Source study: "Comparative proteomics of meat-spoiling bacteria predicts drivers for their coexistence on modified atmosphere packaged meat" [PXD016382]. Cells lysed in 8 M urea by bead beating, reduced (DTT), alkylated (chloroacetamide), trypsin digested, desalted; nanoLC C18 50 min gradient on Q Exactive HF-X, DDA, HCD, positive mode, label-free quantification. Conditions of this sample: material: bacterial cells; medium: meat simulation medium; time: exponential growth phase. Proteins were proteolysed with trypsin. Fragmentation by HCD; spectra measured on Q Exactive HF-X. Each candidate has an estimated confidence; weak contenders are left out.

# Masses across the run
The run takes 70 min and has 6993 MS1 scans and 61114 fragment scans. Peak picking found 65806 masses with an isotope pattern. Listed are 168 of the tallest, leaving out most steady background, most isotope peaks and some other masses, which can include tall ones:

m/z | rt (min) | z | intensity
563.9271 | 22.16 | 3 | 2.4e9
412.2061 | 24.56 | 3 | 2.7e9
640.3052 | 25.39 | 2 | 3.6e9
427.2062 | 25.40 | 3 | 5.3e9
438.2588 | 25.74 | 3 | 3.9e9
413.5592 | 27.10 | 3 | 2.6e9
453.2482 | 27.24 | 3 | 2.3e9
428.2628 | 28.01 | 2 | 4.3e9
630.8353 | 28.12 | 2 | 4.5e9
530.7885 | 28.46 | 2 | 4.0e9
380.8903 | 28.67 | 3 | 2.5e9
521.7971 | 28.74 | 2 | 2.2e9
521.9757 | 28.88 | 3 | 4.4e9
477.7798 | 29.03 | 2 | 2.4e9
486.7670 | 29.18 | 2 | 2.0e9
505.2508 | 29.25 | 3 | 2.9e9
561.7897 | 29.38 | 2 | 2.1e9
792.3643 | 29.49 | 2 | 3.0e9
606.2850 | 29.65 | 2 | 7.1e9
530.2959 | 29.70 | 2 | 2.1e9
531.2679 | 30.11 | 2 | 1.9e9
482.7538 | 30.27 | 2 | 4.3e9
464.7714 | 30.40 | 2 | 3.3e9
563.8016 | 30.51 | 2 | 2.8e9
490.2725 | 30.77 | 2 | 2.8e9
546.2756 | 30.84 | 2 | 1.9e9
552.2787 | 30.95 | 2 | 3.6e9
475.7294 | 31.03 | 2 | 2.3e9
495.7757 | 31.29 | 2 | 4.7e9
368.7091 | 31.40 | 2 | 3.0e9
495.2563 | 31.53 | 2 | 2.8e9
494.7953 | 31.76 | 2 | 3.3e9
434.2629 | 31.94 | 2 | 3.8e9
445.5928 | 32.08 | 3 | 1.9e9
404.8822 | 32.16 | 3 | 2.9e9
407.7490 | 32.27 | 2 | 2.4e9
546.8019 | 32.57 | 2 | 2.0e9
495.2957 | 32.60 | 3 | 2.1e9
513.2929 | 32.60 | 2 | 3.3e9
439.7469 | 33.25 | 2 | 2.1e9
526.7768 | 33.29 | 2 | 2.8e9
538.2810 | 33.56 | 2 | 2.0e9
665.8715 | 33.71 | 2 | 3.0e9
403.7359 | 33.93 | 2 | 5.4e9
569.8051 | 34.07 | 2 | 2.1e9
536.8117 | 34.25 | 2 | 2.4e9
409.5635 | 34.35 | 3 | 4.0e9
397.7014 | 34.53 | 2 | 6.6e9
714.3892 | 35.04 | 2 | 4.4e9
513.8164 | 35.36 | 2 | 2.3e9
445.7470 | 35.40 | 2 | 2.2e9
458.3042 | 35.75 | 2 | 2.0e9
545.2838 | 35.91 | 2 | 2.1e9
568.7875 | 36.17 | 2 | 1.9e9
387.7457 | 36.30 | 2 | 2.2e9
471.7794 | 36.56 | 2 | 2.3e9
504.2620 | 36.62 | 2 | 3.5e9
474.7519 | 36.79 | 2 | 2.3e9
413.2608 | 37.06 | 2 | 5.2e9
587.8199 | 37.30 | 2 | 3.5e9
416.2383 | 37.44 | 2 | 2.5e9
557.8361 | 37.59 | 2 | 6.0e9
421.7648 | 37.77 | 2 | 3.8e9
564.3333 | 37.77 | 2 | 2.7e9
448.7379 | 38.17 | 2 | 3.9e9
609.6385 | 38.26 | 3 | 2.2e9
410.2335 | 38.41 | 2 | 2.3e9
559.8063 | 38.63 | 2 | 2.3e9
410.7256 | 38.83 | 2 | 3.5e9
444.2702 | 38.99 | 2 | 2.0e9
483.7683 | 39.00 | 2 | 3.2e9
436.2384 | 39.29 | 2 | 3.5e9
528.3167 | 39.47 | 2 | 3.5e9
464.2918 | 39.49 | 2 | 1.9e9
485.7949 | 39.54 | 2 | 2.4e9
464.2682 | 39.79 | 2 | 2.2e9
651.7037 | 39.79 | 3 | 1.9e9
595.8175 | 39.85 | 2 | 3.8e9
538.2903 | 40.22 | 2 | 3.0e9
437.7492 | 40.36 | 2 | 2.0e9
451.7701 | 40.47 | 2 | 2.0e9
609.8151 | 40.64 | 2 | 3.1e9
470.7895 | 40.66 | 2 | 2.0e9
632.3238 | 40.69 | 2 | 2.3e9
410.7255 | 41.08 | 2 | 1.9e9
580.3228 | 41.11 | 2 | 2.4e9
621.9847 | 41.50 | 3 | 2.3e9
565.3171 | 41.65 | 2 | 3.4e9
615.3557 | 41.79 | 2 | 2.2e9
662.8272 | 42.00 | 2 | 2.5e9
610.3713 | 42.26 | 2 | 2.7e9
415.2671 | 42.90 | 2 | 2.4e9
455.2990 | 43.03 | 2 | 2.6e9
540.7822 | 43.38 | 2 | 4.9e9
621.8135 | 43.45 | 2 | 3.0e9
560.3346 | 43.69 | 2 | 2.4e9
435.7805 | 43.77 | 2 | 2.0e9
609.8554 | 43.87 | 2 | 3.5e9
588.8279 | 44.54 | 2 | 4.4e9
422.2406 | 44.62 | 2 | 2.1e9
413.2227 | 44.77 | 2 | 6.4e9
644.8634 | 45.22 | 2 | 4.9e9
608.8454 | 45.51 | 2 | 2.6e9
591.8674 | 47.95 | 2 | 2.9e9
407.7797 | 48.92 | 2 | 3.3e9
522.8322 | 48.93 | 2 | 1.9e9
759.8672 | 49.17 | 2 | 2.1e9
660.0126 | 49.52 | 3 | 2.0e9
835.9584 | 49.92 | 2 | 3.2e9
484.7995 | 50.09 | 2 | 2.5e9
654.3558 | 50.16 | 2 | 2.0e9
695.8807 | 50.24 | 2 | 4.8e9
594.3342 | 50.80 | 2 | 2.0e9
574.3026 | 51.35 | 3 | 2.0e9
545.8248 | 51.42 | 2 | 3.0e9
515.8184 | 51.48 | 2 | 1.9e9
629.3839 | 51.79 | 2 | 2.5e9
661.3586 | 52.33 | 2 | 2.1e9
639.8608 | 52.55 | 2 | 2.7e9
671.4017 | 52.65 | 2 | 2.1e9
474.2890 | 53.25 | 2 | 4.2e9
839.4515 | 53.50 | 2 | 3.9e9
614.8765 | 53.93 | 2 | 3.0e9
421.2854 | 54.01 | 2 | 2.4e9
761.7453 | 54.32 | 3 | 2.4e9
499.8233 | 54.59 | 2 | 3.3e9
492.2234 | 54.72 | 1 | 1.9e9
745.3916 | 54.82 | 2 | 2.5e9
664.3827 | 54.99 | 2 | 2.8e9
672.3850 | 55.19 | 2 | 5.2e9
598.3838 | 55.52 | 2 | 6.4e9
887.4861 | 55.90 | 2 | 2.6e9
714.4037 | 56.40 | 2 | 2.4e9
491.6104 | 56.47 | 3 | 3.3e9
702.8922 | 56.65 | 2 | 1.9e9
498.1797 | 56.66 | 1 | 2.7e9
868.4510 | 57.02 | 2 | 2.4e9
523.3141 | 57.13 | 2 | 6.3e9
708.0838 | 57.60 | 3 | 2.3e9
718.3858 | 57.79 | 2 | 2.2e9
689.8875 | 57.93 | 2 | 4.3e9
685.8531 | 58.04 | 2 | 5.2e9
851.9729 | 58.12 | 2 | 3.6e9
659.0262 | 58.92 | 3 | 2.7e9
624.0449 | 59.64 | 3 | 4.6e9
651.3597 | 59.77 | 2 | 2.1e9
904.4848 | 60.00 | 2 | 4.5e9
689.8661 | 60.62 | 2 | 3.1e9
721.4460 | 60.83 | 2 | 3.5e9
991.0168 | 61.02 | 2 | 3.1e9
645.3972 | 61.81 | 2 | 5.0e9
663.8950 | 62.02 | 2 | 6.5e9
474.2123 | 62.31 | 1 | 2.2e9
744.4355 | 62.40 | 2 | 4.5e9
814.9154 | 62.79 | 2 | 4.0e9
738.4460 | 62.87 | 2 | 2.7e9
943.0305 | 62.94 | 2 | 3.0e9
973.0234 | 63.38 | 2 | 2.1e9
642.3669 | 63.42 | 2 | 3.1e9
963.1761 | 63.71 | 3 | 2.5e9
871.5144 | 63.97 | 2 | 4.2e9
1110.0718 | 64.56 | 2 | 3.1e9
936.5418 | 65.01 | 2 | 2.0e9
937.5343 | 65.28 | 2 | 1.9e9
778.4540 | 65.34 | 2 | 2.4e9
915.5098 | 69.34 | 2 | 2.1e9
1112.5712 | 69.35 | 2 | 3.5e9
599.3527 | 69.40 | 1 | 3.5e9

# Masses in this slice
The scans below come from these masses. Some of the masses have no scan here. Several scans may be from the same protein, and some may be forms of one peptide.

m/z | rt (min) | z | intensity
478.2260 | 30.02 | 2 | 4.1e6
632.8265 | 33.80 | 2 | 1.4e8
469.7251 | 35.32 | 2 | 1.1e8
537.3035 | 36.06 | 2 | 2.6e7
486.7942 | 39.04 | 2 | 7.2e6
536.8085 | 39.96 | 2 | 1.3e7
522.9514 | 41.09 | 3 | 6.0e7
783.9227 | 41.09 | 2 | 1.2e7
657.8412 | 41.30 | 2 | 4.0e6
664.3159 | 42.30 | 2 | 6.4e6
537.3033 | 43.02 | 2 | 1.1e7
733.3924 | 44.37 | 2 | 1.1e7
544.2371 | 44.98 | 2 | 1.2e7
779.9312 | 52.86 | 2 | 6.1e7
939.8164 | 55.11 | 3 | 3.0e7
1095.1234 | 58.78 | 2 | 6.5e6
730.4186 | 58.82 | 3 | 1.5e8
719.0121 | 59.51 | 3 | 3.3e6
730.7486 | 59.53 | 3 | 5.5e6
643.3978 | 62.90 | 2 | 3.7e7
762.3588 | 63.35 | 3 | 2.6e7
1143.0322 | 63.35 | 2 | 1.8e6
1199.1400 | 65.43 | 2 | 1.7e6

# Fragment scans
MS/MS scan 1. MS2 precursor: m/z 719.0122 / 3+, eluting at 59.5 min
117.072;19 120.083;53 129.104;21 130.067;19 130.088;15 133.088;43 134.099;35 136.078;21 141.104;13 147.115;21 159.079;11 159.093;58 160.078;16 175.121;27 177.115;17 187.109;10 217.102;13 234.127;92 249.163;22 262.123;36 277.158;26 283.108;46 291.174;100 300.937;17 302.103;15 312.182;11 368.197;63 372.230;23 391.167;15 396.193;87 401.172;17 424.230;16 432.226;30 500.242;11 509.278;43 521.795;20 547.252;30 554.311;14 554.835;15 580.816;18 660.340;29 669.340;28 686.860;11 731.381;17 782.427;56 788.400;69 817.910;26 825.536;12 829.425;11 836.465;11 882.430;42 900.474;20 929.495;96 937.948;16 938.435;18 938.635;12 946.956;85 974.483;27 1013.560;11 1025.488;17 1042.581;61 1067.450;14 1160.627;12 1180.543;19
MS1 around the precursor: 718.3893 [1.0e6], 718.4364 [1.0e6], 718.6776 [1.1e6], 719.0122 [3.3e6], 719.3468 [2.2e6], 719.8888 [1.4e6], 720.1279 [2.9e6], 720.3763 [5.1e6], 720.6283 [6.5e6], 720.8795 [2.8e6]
What each peak is:
234.127 → a2+
946.956 → y15++
788.400 → y7+
159.093 → W immonium
120.083 → F immonium
882.430 → y14++
262.123 → b2+
547.252 → y4+
432.226 → y3+
660.340 → y5+
175.121 → y1+
974.483 → y8+
817.910 → y13++
1180.543 → b9+
938.435 → y15-NH3++
731.381 → y6+
937.948 → y15-H2O++
391.167 → b3+
1067.450 → b8+
686.860 → y11++
Possible peptides: {"NFEEFDRELWGAIDQER as its M+1 isotope": 0.99}
Protein: Serine hydroxymethyltransferase (glyA, A0AAW8R6U3)

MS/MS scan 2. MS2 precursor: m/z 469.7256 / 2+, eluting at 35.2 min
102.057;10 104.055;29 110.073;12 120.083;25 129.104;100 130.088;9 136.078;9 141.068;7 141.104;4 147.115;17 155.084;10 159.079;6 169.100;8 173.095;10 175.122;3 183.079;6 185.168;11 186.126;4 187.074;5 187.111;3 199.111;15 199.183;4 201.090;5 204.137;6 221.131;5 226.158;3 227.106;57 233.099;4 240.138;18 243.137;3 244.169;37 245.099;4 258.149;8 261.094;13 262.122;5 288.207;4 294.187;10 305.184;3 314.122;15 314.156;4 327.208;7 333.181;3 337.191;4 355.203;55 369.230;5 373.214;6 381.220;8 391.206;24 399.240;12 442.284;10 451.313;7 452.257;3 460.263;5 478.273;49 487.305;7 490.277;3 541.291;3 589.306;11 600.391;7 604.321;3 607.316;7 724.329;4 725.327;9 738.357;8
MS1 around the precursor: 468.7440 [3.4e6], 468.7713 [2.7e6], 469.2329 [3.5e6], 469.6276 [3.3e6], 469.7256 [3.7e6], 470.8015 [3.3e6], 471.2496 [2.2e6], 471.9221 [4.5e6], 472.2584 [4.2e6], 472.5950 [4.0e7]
What each peak is:
129.104 → y1-H2O+
478.273 → y4+
104.055 → M immonium
120.083 → F immonium
147.115 → y1+
314.122 → b3-H2O+
589.306 → y5-H2O+
102.057 → a1+
173.095 → a2+
294.187 → y2+
130.088 → y1-NH3+
381.220 → y3+
738.357 → y6+
607.316 → y5+
183.079 → b2-H2O+
460.263 → y4-H2O+
201.090 → b2+
Possible peptides: {"EAMEPSFK": 0.99}
Protein: Serine hydroxymethyltransferase (glyA, A0AAW8R6U3)

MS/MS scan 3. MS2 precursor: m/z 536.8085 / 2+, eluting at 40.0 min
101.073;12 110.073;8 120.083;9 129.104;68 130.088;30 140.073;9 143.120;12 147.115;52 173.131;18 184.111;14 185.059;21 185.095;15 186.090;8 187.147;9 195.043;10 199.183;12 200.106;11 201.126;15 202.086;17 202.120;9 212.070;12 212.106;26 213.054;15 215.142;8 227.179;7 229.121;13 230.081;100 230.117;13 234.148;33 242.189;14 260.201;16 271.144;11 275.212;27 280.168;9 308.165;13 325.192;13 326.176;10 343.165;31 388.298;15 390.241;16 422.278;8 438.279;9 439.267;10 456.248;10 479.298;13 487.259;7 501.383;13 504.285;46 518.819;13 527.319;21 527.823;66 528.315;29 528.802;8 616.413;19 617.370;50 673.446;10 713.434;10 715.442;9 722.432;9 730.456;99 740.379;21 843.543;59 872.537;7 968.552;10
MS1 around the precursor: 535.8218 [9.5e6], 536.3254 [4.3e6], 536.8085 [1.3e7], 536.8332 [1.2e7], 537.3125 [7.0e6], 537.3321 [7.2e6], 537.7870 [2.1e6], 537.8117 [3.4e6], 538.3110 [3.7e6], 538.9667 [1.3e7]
What each peak is:
230.081 → b2+
730.456 → y6+
129.104 → y1-H2O+
843.543 → y7+
147.115 → y1+
343.165 → b3+
130.088 → y1-NH3+
275.212 → y2+
616.413 → y5+
202.086 → a2+
213.054 → b2-NH3+
388.298 → y3+
479.298 → y8++
501.383 → y4+
212.070 → b2-H2O+
713.434 → y6-NH3+
422.278 → y7++
Possible peptides: {"DNLNDILKK": 0.90}
Protein: Asp23/Gls24 family envelope stress response protein (CKN69_10820, A0A2R8A0N3)

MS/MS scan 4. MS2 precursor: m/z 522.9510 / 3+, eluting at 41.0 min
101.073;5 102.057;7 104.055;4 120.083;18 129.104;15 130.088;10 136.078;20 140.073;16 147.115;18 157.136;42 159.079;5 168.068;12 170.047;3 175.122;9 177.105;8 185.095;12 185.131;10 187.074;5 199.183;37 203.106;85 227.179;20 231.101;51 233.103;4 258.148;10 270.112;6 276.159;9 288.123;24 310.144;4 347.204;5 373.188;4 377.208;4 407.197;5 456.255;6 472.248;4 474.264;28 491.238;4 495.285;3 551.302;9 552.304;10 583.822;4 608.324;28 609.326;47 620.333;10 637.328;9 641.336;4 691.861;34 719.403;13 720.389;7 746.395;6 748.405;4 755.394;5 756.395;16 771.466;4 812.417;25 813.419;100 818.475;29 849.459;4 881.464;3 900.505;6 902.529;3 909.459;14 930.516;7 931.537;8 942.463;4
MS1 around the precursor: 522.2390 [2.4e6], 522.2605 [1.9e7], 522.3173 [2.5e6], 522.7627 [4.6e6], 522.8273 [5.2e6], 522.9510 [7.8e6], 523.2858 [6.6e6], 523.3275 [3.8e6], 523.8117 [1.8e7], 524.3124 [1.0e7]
What each peak is:
157.136 → a2+
691.861 → y11++
474.264 → y4+
136.078 → Y immonium
147.115 → y1+
129.104 → y1-H2O+
185.131 → b2+
258.148 → y2-H2O+
130.088 → y1-NH3+
637.328 → y5+
276.159 → y2+
930.516 → b8+
102.057 → E immonium
456.255 → y4-H2O+
377.208 → y3+
583.822 → y9++
748.405 → y12++
373.188 → internal TDR
641.336 → y10++
Possible peptides: {"ALTDRYPLYPTEK": 0.99}
Protein: Serine hydroxymethyltransferase (glyA, A0AAW8R6U3)

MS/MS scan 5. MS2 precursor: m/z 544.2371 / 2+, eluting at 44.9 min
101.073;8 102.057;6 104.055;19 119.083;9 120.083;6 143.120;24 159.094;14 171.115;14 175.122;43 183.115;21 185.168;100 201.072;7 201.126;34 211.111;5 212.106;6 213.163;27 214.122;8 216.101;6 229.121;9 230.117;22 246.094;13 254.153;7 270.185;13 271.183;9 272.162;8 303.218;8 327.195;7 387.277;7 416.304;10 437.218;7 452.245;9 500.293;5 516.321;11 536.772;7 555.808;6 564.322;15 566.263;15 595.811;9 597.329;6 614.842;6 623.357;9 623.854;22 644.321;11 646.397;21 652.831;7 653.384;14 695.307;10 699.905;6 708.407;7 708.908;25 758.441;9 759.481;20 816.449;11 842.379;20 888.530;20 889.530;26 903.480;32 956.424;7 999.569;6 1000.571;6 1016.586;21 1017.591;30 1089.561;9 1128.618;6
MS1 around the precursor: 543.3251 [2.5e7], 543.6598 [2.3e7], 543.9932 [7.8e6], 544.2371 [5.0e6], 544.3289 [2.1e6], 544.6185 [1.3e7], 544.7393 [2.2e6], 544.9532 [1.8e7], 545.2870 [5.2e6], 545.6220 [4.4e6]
What each peak is:
175.122 → y1+
842.379 → y6+
104.055 → M immonium
566.263 → y4+
246.094 → b2+
695.307 → y5+
956.424 → y7+
437.218 → y3+
120.083 → F immonium
102.057 → E immonium
Possible peptides: {"MNFEEFDR": 0.99}
Protein: Serine hydroxymethyltransferase (glyA, A0AAW8R6U3)
Probable co-eluting peptide: EVVNTWSYHELVR (3+, m/z 544.62): b2+ 229.121, y3+ 387.277, y4+ 516.321, y5+ 653.384, y6+ 816.449, y7+ 903.480, y8+ 1089.561

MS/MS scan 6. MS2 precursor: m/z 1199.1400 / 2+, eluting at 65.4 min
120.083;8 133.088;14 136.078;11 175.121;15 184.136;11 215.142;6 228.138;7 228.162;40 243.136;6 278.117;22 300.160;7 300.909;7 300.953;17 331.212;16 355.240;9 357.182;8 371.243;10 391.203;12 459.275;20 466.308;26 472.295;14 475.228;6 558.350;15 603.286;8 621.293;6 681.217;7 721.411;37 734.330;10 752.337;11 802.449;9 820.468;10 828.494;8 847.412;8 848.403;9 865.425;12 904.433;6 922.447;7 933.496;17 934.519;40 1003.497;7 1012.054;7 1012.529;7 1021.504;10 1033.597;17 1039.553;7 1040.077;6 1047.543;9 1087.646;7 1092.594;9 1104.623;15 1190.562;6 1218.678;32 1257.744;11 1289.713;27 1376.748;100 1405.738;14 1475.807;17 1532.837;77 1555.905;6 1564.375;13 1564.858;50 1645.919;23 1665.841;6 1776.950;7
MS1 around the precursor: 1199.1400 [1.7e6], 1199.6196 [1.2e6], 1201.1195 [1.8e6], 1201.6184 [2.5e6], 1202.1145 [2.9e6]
What each peak is:
1376.748 → y13+
1532.837 → y15+
934.519 → y8+
721.411 → y6+
1218.678 → y11+
1289.713 → y12+
1645.919 → y16+
278.117 → b2+
459.275 → y4+
1475.807 → y14+
1033.597 → y9+
331.212 → y3+
558.350 → y5+
1104.623 → y10+
175.121 → y1+
865.425 → b7+
391.203 → b3+
136.078 → Y immonium
752.337 → b6+
734.330 → b6-H2O+
820.468 → y7+
1021.504 → b9+
848.403 → b7-NH3+
603.286 → b5-H2O+
357.182 → internal NLE
847.412 → b7-H2O+
922.447 → b8+
1776.950 → y17+
228.138 → internal NL
1003.497 → b9-H2O+
215.142 → internal LE-CO
243.136 → internal LE
621.293 → b5+
475.228 → internal LETM
904.433 → b8-H2O+
Possible peptides: {"YNLETMLGVSANAVNVYVQGVR": 0.90}
Protein: Asp23/Gls24 family envelope stress response protein (CKN69_10820, A0A2R8A0N3)

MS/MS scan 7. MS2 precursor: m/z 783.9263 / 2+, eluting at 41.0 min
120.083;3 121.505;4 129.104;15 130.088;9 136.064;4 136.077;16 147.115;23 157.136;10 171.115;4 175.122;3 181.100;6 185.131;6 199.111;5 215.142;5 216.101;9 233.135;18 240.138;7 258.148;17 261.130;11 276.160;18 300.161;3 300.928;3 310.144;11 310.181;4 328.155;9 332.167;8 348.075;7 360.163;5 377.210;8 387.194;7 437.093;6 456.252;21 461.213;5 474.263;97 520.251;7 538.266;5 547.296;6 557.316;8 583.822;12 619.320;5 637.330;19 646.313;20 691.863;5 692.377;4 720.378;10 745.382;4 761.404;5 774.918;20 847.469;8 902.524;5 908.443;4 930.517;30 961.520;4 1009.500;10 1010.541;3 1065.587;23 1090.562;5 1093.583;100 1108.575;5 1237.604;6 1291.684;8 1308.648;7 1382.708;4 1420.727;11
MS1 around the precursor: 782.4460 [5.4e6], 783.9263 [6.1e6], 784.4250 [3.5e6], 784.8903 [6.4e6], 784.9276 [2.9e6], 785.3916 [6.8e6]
Same neutral mass as scan 4, at another charge and at about the same time. Recurring here: that scan's b8+, y1+, y2+, y3+, y4+, y5+, y9++ and y11++.
What each peak is:
1093.583 → b9+
474.263 → y4+
930.517 → b8+
147.115 → y1+
1065.587 → a9+
456.252 → y4-H2O+
774.918 → p-H2O++
637.330 → y5+
276.160 → y2+
258.148 → y2-H2O+
136.077 → Y immonium
129.104 → y1-H2O+
583.822 → y9++
310.144 → internal PTE-H2O
1420.727 → b12+
157.136 → a2+
720.378 → b6+
328.155 → internal PTE
130.088 → y1-NH3+
1291.684 → b11+
377.210 → y3+
557.316 → b5+
847.469 → y7+
185.131 → b2+
181.100 → internal PT-H2O
547.296 → b9++
199.111 → internal PT
619.320 → y5-H2O+
902.524 → a8+
215.142 → internal LT
691.863 → y11++
171.115 → internal PT-CO
1382.708 → y11+
1010.541 → y8+
Possible peptides: {"ALTDRYPLYPTEK": 0.99}
Protein: Serine hydroxymethyltransferase (glyA, A0AAW8R6U3)

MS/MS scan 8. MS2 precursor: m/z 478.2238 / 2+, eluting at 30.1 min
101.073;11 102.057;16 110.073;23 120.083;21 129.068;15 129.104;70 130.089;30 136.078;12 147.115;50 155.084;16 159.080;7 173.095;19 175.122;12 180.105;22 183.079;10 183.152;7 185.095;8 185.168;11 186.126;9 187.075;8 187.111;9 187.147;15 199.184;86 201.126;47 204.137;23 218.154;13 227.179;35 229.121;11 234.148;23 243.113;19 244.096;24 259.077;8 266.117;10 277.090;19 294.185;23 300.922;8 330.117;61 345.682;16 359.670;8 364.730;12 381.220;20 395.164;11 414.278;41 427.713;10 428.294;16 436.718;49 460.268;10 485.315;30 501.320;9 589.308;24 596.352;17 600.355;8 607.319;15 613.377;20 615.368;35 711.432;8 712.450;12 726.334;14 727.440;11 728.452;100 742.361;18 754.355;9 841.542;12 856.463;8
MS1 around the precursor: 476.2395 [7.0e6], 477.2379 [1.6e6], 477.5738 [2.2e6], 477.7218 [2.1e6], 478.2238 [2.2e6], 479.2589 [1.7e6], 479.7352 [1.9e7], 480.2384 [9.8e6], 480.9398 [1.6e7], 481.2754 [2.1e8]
What each peak is:
129.104 → y1-H2O+
330.117 → b3-H2O+
147.115 → y1+
130.089 → y1-NH3+
589.308 → y5-H2O+
294.185 → y2+
120.083 → F immonium
381.220 → y3+
173.095 → a2+
102.057 → a1+
607.319 → y5+
183.079 → b2-H2O+
754.355 → y6+
Possible peptides: {"EAM[Oxidation]EPSFK as its M+1 isotope": 0.99}
Protein: Serine hydroxymethyltransferase (glyA, A0AAW8R6U3)

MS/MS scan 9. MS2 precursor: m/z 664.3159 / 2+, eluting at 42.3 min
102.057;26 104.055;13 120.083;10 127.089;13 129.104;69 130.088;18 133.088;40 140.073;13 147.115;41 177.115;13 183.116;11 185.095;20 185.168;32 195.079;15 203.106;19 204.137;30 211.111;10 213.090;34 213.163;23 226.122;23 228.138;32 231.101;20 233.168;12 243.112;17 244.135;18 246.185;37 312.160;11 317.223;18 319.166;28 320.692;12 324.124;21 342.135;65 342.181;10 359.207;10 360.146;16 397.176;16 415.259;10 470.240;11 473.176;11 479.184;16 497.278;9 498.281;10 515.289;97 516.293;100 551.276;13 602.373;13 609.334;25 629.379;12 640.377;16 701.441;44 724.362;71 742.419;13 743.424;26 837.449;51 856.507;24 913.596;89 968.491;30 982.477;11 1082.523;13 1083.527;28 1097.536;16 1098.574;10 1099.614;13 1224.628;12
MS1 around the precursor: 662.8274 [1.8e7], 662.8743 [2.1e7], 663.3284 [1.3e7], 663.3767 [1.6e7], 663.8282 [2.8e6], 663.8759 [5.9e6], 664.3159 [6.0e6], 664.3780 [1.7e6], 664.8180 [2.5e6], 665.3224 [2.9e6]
What each peak is:
724.362 → y6+
129.104 → y1-H2O+
342.135 → b3-H2O+
837.449 → y7+
147.115 → y1+
246.185 → y2+
213.090 → b2-H2O+
968.491 → y8+
102.057 → a1+
609.334 → y5+
231.101 → b2+
203.106 → a2+
130.088 → y1-NH3+
317.223 → y3+
1097.536 → y9+
479.184 → internal DYEA
360.146 → b3+
104.055 → M immonium
473.176 → b4-H2O+
Possible peptides: {"ETEMIDYEAVK": 0.99}
Protein: a variant or close relative of Serine hydroxymethyltransferase (glyA, A0AAW8R6U3)

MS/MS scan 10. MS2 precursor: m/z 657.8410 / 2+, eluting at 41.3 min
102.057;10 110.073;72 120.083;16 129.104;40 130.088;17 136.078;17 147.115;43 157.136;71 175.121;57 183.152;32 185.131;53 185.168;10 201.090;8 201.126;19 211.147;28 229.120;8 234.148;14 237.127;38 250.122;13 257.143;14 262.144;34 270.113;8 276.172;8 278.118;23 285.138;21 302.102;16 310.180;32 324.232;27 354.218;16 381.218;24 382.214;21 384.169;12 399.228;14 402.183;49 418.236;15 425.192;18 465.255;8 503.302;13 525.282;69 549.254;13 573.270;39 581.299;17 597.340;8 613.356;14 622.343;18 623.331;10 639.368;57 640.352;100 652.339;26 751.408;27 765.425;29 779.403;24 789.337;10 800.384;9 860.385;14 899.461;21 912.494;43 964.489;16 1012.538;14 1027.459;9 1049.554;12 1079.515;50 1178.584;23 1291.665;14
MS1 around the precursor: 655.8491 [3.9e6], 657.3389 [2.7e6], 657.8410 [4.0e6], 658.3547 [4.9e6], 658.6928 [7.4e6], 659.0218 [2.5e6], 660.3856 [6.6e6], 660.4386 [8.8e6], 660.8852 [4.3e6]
What each peak is:
110.073 → H immonium
525.282 → y9++
402.183 → b3+
912.494 → y8+
147.115 → y1+
129.104 → y1-H2O+
237.127 → a2+
262.144 → y2+
765.425 → y7+
652.339 → y6+
581.299 → y5+
130.088 → y1-NH3+
136.078 → Y immonium
120.083 → F immonium
418.236 → y4+
549.254 → b4+
1049.554 → y9+
384.169 → b3-H2O+
Possible peptides: {"TYHFIAYGVDK as its M+1 isotope": 0.99}
Protein: Serine hydroxymethyltransferase (glyA, A0AAW8R6U3)

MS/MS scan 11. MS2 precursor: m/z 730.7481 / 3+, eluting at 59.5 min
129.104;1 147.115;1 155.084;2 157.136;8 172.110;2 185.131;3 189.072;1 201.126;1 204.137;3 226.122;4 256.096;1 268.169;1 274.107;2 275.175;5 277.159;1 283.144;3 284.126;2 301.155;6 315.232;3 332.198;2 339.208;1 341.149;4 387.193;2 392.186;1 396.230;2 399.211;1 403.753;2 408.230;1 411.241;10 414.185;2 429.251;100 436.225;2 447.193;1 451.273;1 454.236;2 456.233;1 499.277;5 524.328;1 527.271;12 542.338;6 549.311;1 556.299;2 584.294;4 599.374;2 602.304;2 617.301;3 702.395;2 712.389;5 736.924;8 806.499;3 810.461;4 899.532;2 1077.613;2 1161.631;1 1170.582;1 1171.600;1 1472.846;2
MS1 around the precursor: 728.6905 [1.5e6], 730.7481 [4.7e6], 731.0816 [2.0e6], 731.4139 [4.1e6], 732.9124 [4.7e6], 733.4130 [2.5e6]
What each peak is:
157.136 → a2+
736.924 → y15++
275.175 → y3+
810.461 → y16++
185.131 → b2+
204.137 → y2+
1472.846 → y15+
387.193 → b4+
1077.613 → y11+
129.104 → y1-H2O+
147.115 → y1+
Possible peptides: {"ALN[Deamidated]SAIFPGIQGGPLEHVIAGK": 0.85, "something unlisted": 0.15}
Protein: Serine hydroxymethyltransferase (glyA, A0AAW8R6U3)

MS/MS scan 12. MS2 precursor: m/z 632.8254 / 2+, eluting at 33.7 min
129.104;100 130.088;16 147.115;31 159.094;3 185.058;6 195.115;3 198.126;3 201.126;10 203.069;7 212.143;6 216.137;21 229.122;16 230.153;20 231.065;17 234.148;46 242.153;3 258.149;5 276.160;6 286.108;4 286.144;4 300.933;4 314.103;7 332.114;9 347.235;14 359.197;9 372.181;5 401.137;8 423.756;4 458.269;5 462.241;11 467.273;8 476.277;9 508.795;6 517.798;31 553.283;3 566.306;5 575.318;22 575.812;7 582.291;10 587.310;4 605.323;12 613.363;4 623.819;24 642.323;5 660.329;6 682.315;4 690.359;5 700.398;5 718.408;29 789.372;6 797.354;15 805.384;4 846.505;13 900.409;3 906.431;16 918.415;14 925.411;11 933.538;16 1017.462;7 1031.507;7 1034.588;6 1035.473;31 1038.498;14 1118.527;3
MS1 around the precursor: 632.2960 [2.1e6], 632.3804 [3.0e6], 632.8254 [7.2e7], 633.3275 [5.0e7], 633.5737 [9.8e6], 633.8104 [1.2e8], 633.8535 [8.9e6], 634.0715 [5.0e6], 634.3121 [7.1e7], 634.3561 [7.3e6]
What each peak is:
129.104 → y1-H2O+
234.148 → y2+
517.798 → y9++
147.115 → y1+
718.408 → y6+
623.819 → p-H2O++
216.137 → y2-H2O+
231.065 → b2+
130.088 → y1-NH3+
933.538 → y8+
347.235 → y3+
918.415 → b8+
846.505 → y7+
605.323 → y5+
201.126 → internal IS
332.114 → b3+
476.277 → y4+
467.273 → y8++
401.137 → b4-H2O+
1031.507 → b9+
314.103 → b3-H2O+
203.069 → a2+
660.329 → b6+
789.372 → b7+
1034.588 → y9+
508.795 → y9-H2O++
700.398 → y6-H2O+
642.323 → b6-H2O+
566.306 → y10-H2O++
458.269 → y4-H2O+
372.181 → internal LEE
423.756 → y7++
587.310 → y5-H2O+
900.409 → b8-H2O+
1118.527 → b10+
Possible peptides: {"DDTSKLEEISK": 0.99}
Protein: Serine hydroxymethyltransferase (glyA, A0AAW8R6U3)
Probable co-eluting peptide: TKETDDIWEK (2+, m/z 632.82): b2+ 230.153, y2+ 276.160, b3+ 359.197, y3+ 462.241, y5+ 690.359, y6+ 805.384, y7+ 906.431, y8+ 1035.473

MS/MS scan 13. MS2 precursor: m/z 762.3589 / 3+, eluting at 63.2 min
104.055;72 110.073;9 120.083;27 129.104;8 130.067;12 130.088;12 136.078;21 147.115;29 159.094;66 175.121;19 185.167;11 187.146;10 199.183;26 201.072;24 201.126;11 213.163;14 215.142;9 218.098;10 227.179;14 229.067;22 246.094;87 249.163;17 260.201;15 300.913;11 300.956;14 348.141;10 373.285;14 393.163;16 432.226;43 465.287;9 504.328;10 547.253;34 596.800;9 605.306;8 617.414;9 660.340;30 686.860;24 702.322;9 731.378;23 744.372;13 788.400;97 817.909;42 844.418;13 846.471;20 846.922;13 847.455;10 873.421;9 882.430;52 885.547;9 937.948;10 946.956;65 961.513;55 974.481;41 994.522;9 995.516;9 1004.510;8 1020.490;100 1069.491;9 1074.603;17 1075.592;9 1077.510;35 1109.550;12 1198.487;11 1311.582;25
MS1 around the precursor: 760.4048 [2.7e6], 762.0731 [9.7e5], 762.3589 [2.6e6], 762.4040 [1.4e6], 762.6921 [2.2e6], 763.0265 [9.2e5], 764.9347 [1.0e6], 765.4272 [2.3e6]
What each peak is:
1020.490 → y16++
788.400 → y7+
246.094 → b2+
104.055 → M immonium
159.094 → W immonium
946.956 → y15++
882.430 → y14++
432.226 → y3+
817.909 → y13++
974.481 → y8+
1077.510 → y17++
547.253 → y4+
660.340 → y5+
120.083 → F immonium
1311.582 → b10+
686.860 → y11++
731.378 → y6+
229.067 → b2-NH3+
175.121 → y1+
393.163 → b3+
744.372 → y12++
1198.487 → b9+
937.948 → y15-H2O++
218.098 → a2+
873.421 → y14-H2O++
Possible peptides: {"MNFEEFDRELWGAIDQER": 0.99}
Protein: Serine hydroxymethyltransferase (glyA, A0AAW8R6U3)

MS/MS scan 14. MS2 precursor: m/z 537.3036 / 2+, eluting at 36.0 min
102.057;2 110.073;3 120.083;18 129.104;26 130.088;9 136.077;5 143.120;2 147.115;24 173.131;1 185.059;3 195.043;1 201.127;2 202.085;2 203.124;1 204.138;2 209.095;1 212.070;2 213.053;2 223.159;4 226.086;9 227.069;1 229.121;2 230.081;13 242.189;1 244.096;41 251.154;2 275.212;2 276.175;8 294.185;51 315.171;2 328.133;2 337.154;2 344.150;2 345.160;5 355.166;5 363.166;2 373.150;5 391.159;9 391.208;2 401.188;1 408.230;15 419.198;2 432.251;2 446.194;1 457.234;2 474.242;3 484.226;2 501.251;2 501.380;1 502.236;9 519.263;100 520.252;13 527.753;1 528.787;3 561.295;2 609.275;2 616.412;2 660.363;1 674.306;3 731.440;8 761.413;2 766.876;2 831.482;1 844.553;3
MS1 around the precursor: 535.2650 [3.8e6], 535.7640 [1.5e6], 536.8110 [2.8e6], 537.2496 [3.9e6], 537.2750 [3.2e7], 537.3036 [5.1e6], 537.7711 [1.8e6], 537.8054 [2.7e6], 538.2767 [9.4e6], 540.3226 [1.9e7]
Relative to scan 3, the neutral mass is about 0.99 Da heavier. The peaks in common include scan 3's b2+, y1+, y2+, y4+ and y5+. Moved by the same mass: scan 3's y6+ to 731.440.
What each peak is:
129.104 → y1-H2O+
147.115 → y1+
230.081 → b2+
130.088 → y1-NH3+
731.440 → y6+
528.787 → p-NH3++
275.212 → y2+
213.053 → b2-NH3+
212.070 → b2-H2O+
202.085 → a2+
616.412 → y5+
315.171 → a3+
501.380 → y4+
Possible peptides: {"DNLN[Deamidated]DILKK": 0.98}
Protein: Asp23/Gls24 family envelope stress response protein (CKN69_10820, A0A2R8A0N3)

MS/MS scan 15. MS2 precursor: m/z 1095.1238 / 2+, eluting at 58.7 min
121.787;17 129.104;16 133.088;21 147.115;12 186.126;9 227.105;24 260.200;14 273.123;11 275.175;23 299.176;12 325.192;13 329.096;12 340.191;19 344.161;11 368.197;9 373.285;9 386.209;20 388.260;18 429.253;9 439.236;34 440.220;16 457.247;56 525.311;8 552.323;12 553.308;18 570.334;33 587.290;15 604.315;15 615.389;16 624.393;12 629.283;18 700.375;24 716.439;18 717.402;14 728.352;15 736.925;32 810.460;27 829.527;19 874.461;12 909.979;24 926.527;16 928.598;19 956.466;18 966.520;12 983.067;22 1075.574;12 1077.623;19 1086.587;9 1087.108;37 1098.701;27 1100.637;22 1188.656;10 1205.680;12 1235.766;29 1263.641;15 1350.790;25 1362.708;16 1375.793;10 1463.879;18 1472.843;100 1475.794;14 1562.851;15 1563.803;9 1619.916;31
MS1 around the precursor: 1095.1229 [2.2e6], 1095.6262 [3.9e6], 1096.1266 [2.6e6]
Relative to scan 11, this peptide measures about 0.99 Da lighter. Recurring here: scan 11's y1+, y3+, y11+, y15+, y15++ and y16++. Moved by the same mass: that scan's b4+ to 386.209.
What each peak is:
1472.843 → y15+
457.247 → b5+
439.236 → b5-H2O+
570.334 → b6+
736.925 → y15++
1619.916 → y16+
810.460 → y16++
700.375 → b7-NH3+
275.175 → y3+
386.209 → b4+
340.191 → internal PLE
1077.623 → y11+
553.308 → b6-NH3+
388.260 → y4+
129.104 → y1-H2O+
440.220 → b5-NH3+
717.402 → b7+
325.192 → internal GGPL
1205.680 → y12+
147.115 → y1+
624.393 → y6+
552.323 → b6-H2O+
299.176 → b3+
273.123 → internal NSA
1375.793 → y14+
1188.656 → y12-NH3+
429.253 → a5+
186.126 → y2-H2O+
368.197 → b4-H2O+
Possible peptides: {"ALNSAIFPGIQGGPLEHVIAGK": 0.99}
Protein: Serine hydroxymethyltransferase (glyA, A0AAW8R6U3)

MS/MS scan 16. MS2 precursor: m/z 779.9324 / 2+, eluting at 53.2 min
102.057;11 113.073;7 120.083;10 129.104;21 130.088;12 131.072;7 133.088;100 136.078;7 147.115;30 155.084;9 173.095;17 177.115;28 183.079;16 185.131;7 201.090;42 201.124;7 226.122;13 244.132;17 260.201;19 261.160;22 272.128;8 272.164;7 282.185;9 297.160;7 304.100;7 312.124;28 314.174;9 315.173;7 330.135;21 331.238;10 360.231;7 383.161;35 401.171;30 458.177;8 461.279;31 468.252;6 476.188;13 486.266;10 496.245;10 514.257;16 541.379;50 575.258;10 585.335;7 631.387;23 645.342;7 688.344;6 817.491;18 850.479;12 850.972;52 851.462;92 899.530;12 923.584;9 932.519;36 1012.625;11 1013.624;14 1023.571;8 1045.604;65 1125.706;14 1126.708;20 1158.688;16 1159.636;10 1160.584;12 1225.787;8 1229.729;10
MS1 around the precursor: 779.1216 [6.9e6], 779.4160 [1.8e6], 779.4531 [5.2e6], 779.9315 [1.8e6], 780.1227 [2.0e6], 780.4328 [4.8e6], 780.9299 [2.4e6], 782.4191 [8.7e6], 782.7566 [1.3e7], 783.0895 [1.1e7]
What each peak is:
1045.604 → y10+
201.090 → b2+
932.519 → y9+
383.161 → b4-H2O+
461.279 → y4+
401.171 → b4+
147.115 → y1+
312.124 → b3-H2O+
631.387 → y6+
261.160 → y2+
330.135 → b3+
129.104 → y1-H2O+
817.491 → y8+
244.132 → y2-NH3+
173.095 → a2+
514.257 → b5+
183.079 → b2-H2O+
1158.688 → y11+
130.088 → y1-NH3+
102.057 → a1+
1229.729 → y12+
486.266 → a5+
496.245 → b5-H2O+
314.174 → internal EAI
272.128 → internal AEA
360.231 → y3+
315.173 → internal TVN
272.164 → internal GIT
297.160 → internal TVN-H2O
185.131 → internal AI
Possible peptides: {"EAEAILDSVGITVNK": 0.99}
Protein: Serine hydroxymethyltransferase (glyA, A0AAW8R6U3)

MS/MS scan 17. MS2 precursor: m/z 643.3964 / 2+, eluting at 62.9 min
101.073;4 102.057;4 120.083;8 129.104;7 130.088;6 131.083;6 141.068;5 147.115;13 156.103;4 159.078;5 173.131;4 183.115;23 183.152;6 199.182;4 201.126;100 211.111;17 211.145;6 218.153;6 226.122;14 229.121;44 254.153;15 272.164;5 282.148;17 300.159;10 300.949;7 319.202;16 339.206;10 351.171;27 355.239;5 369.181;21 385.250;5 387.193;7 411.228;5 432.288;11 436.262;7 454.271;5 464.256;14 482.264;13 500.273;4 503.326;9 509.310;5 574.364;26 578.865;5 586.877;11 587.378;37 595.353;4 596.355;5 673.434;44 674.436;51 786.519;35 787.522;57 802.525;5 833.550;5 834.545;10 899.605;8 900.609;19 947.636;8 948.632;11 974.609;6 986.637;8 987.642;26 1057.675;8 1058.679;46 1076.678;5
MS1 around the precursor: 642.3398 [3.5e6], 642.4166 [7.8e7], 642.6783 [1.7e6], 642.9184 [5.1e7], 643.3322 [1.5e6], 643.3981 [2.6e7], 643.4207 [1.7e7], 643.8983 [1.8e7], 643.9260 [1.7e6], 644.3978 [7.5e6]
What each peak is:
201.126 → a2+
229.121 → b2+
673.434 → y7+
786.519 → y8+
574.364 → y6+
369.181 → b4-H2O+
282.148 → b3-H2O+
211.111 → b2-H2O+
319.202 → y3+
147.115 → y1+
482.264 → b5-H2O+
432.288 → y4+
300.159 → b3+
503.326 → y5+
899.605 → y9+
1057.675 → y11+
986.637 → y10+
387.193 → b4+
129.104 → y1-H2O+
218.153 → y2+
130.088 → y1-NH3+
131.083 → internal AS-CO
159.078 → internal AS
272.164 → a3+
141.068 → internal AS-H2O
385.250 → y8-NH3++
355.239 → internal IVAA
500.273 → b5+
102.057 → a1+
595.353 → b6-H2O+
Possible peptides: {"EVASLIVAALTAK": 0.99}
Protein: Serine hydroxymethyltransferase (glyA, A0AAW8R6U3)

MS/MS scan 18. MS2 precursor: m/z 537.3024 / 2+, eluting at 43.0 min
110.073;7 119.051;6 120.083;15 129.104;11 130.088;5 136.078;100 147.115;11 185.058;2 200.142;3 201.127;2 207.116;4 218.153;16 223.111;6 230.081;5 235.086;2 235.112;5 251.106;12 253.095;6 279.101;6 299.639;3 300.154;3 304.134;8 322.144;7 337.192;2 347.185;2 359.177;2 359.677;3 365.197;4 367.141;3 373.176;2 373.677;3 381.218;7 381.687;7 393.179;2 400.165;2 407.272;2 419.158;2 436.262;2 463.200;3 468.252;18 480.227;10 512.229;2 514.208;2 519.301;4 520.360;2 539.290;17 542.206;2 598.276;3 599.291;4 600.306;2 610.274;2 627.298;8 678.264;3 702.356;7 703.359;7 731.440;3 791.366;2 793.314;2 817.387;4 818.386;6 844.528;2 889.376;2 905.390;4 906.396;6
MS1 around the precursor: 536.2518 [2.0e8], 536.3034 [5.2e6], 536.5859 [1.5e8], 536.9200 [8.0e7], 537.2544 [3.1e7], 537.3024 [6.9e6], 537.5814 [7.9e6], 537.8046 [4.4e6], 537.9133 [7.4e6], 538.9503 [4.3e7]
What each peak is: none made
Possible peptides: no peptide assigned

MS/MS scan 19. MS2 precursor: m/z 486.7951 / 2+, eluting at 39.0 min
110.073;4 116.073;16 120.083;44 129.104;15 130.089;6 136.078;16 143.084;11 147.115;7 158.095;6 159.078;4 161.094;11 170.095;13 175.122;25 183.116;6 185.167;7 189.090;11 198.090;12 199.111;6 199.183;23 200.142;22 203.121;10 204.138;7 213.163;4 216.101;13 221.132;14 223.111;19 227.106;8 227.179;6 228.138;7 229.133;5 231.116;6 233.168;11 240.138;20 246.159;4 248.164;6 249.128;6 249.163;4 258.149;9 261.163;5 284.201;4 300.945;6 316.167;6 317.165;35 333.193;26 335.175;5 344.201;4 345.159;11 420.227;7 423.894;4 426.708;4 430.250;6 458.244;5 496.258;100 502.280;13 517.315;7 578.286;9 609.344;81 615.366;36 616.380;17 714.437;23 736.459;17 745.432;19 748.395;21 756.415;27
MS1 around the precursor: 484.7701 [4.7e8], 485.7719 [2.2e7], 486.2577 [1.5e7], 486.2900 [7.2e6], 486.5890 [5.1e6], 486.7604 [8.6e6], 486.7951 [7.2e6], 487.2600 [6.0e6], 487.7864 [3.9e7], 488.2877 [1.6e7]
What each peak is:
615.366 → y5+
175.122 → y1+
714.437 → y6+
240.138 → b3-H2O+
502.280 → y4+
258.149 → b3+
158.095 → y1-NH3+
Possible peptides: {"GSIVLNVNR as its M+1 isotope": 0.80, "something unlisted": 0.20}
Protein: Trehalose operon repressor (treR, A0A4R9CMS8), if the peptide is right

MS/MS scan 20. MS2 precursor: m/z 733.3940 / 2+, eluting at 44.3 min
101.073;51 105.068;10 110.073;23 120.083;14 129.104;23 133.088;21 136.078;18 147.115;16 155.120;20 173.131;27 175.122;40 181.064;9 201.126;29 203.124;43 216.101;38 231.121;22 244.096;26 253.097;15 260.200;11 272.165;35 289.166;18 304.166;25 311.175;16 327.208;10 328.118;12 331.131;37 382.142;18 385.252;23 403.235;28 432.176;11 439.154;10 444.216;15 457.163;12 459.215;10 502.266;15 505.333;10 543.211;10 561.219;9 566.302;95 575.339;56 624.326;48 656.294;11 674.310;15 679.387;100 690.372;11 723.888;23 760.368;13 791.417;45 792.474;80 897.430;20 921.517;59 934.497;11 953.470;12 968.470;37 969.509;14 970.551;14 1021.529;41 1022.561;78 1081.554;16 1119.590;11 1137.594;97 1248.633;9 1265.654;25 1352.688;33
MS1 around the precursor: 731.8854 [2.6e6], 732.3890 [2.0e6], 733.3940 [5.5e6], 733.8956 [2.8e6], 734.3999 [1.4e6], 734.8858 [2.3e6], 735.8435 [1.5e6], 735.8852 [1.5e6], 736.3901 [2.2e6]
What each peak is:
679.387 → y5+
1137.594 → y9+
566.302 → y4+
792.474 → y6+
1022.561 → y8+
921.517 → y7+
101.073 → Q immonium
624.326 → y10-H2O++
175.122 → y1+
216.101 → internal SQ
331.131 → internal SQD
1352.688 → y11+
201.126 → b2+
403.235 → y3+
173.131 → a2+
244.096 → internal QD
1265.654 → y10+
304.166 → y2+
136.078 → Y immonium
311.175 → b3-H2O+
674.310 → b6+
444.216 → b4+
656.294 → b6-H2O+
1119.590 → y9-H2O+
432.176 → internal SQDT
459.215 → internal DTEI
1248.633 → y10-NH3+
Possible peptides: {"ISQDTEIIYVER": 0.99}
Protein: Trehalose operon repressor (treR, A0A4R9CMS8)
Probable co-eluting peptide: SALLIAHQDDINR (2+, m/z 733.40): b3+ 272.165, y2+ 289.166, b4+ 385.252, y6+ 760.368, y7+ 897.430, y8+ 968.470, y9+ 1081.554

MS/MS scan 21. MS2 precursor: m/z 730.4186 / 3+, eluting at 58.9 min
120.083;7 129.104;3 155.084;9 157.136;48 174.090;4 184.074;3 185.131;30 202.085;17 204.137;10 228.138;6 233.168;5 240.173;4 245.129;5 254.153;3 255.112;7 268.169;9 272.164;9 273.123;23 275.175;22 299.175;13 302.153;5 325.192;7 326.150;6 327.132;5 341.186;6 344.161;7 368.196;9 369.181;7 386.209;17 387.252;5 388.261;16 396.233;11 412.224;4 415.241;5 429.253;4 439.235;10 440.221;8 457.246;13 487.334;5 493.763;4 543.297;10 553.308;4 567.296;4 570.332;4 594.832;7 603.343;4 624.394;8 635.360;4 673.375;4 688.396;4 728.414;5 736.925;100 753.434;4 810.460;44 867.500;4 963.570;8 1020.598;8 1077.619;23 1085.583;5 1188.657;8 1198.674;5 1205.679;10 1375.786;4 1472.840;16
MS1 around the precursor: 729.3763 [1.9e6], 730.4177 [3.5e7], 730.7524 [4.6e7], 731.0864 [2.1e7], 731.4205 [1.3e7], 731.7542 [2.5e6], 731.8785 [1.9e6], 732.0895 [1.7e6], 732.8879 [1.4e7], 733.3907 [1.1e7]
Same neutral mass as scan 15, in a different charge state and at about the same time. The peaks in common include that scan's y4+, y6+, y11+, y12+, y14+, y15+, y15++ and y16++.
What each peak is:
736.925 → y15++
157.136 → a2+
810.460 → y16++
185.131 → b2+
1077.619 → y11+
273.123 → internal NSA
275.175 → y3+
386.209 → b4+
202.085 → internal NS
388.261 → y4+
1472.840 → y15+
457.246 → b5+
299.175 → b3+
204.137 → y2+
439.235 → b5-H2O+
1205.679 → y12+
155.084 → internal PG
268.169 → internal PGI
272.164 → internal SAI
368.196 → b4-H2O+
440.221 → b5-NH3+
1188.657 → y12-NH3+
1020.598 → y10+
624.394 → y6+
963.570 → y9+
120.083 → F immonium
594.832 → y12-NH3++
325.192 → internal GGPL
255.112 → internal NSA-H2O
369.181 → b4-NH3+
228.138 → internal LN
728.414 → y15-NH3++
415.241 → internal IFPG
487.334 → y5+
302.153 → internal FPG
570.332 → b6+
603.343 → y12++
174.090 → internal NS-CO
553.308 → b6-NH3+
688.396 → y14++
1375.786 → y14+
753.434 → y7+
429.253 → a5+
184.074 → internal NS-H2O
254.153 → internal SAI-H2O
129.104 → y1-H2O+
Possible peptides: {"ALNSAIFPGIQGGPLEHVIAGK": 0.99}
Protein: Serine hydroxymethyltransferase (glyA, A0AAW8R6U3)

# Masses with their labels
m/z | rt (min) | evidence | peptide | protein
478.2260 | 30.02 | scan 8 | EAM[Oxidation]EPSFK as its M+1 isotope | glyA
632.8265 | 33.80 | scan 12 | DDTSKLEEISK | glyA
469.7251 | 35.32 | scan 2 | EAMEPSFK | glyA
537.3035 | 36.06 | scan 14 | DNLN[Deamidated]DILKK | Asp23/Gls24 family envelope stress response protein (A0A2R8A0N3)
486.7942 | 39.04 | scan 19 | GSIVLNVNR as its M+1 isotope (uncertain) | treR, if the peptide is right
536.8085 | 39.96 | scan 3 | DNLNDILKK | Asp23/Gls24 family envelope stress response protein (A0A2R8A0N3)
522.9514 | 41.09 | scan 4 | ALTDRYPLYPTEK | glyA
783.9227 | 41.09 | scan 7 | ALTDRYPLYPTEK | glyA
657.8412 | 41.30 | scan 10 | TYHFIAYGVDK as its M+1 isotope | glyA
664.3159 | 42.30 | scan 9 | ETEMIDYEAVK | a variant or close relative of glyA
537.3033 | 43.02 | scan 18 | no label | -
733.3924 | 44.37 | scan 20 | ISQDTEIIYVER | treR
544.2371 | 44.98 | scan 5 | MNFEEFDR | glyA
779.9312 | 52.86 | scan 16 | EAEAILDSVGITVNK | glyA
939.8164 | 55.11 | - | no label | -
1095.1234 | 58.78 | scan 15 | ALNSAIFPGIQGGPLEHVIAGK | glyA
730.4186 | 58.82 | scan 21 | ALNSAIFPGIQGGPLEHVIAGK | glyA
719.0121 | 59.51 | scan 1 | NFEEFDRELWGAIDQER as its M+1 isotope | glyA
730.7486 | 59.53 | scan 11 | ALN[Deamidated]SAIFPGIQGGPLEHVIAGK | glyA
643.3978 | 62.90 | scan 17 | EVASLIVAALTAK | glyA
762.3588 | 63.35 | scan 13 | MNFEEFDRELWGAIDQER | glyA
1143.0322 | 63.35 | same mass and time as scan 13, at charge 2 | MNFEEFDRELWGAIDQER | glyA
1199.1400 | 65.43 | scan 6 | YNLETMLGVSANAVNVYVQGVR | Asp23/Gls24 family envelope stress response protein (A0A2R8A0N3)

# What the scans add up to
- Scans 1, 2, 4, 5, 7, 8, 9, 10, 11, 12, 13, 15, 16, 17 and 21: 11 peptides of Serine hydroxymethyltransferase (glyA, A0AAW8R6U3) or of its close relatives.
- Scans 3, 6 and 14: 2 peptides of Asp23/Gls24 family envelope stress response protein (CKN69_10820, A0A2R8A0N3). These scans cover residues 44-52 and 95-116 of its 120 residues.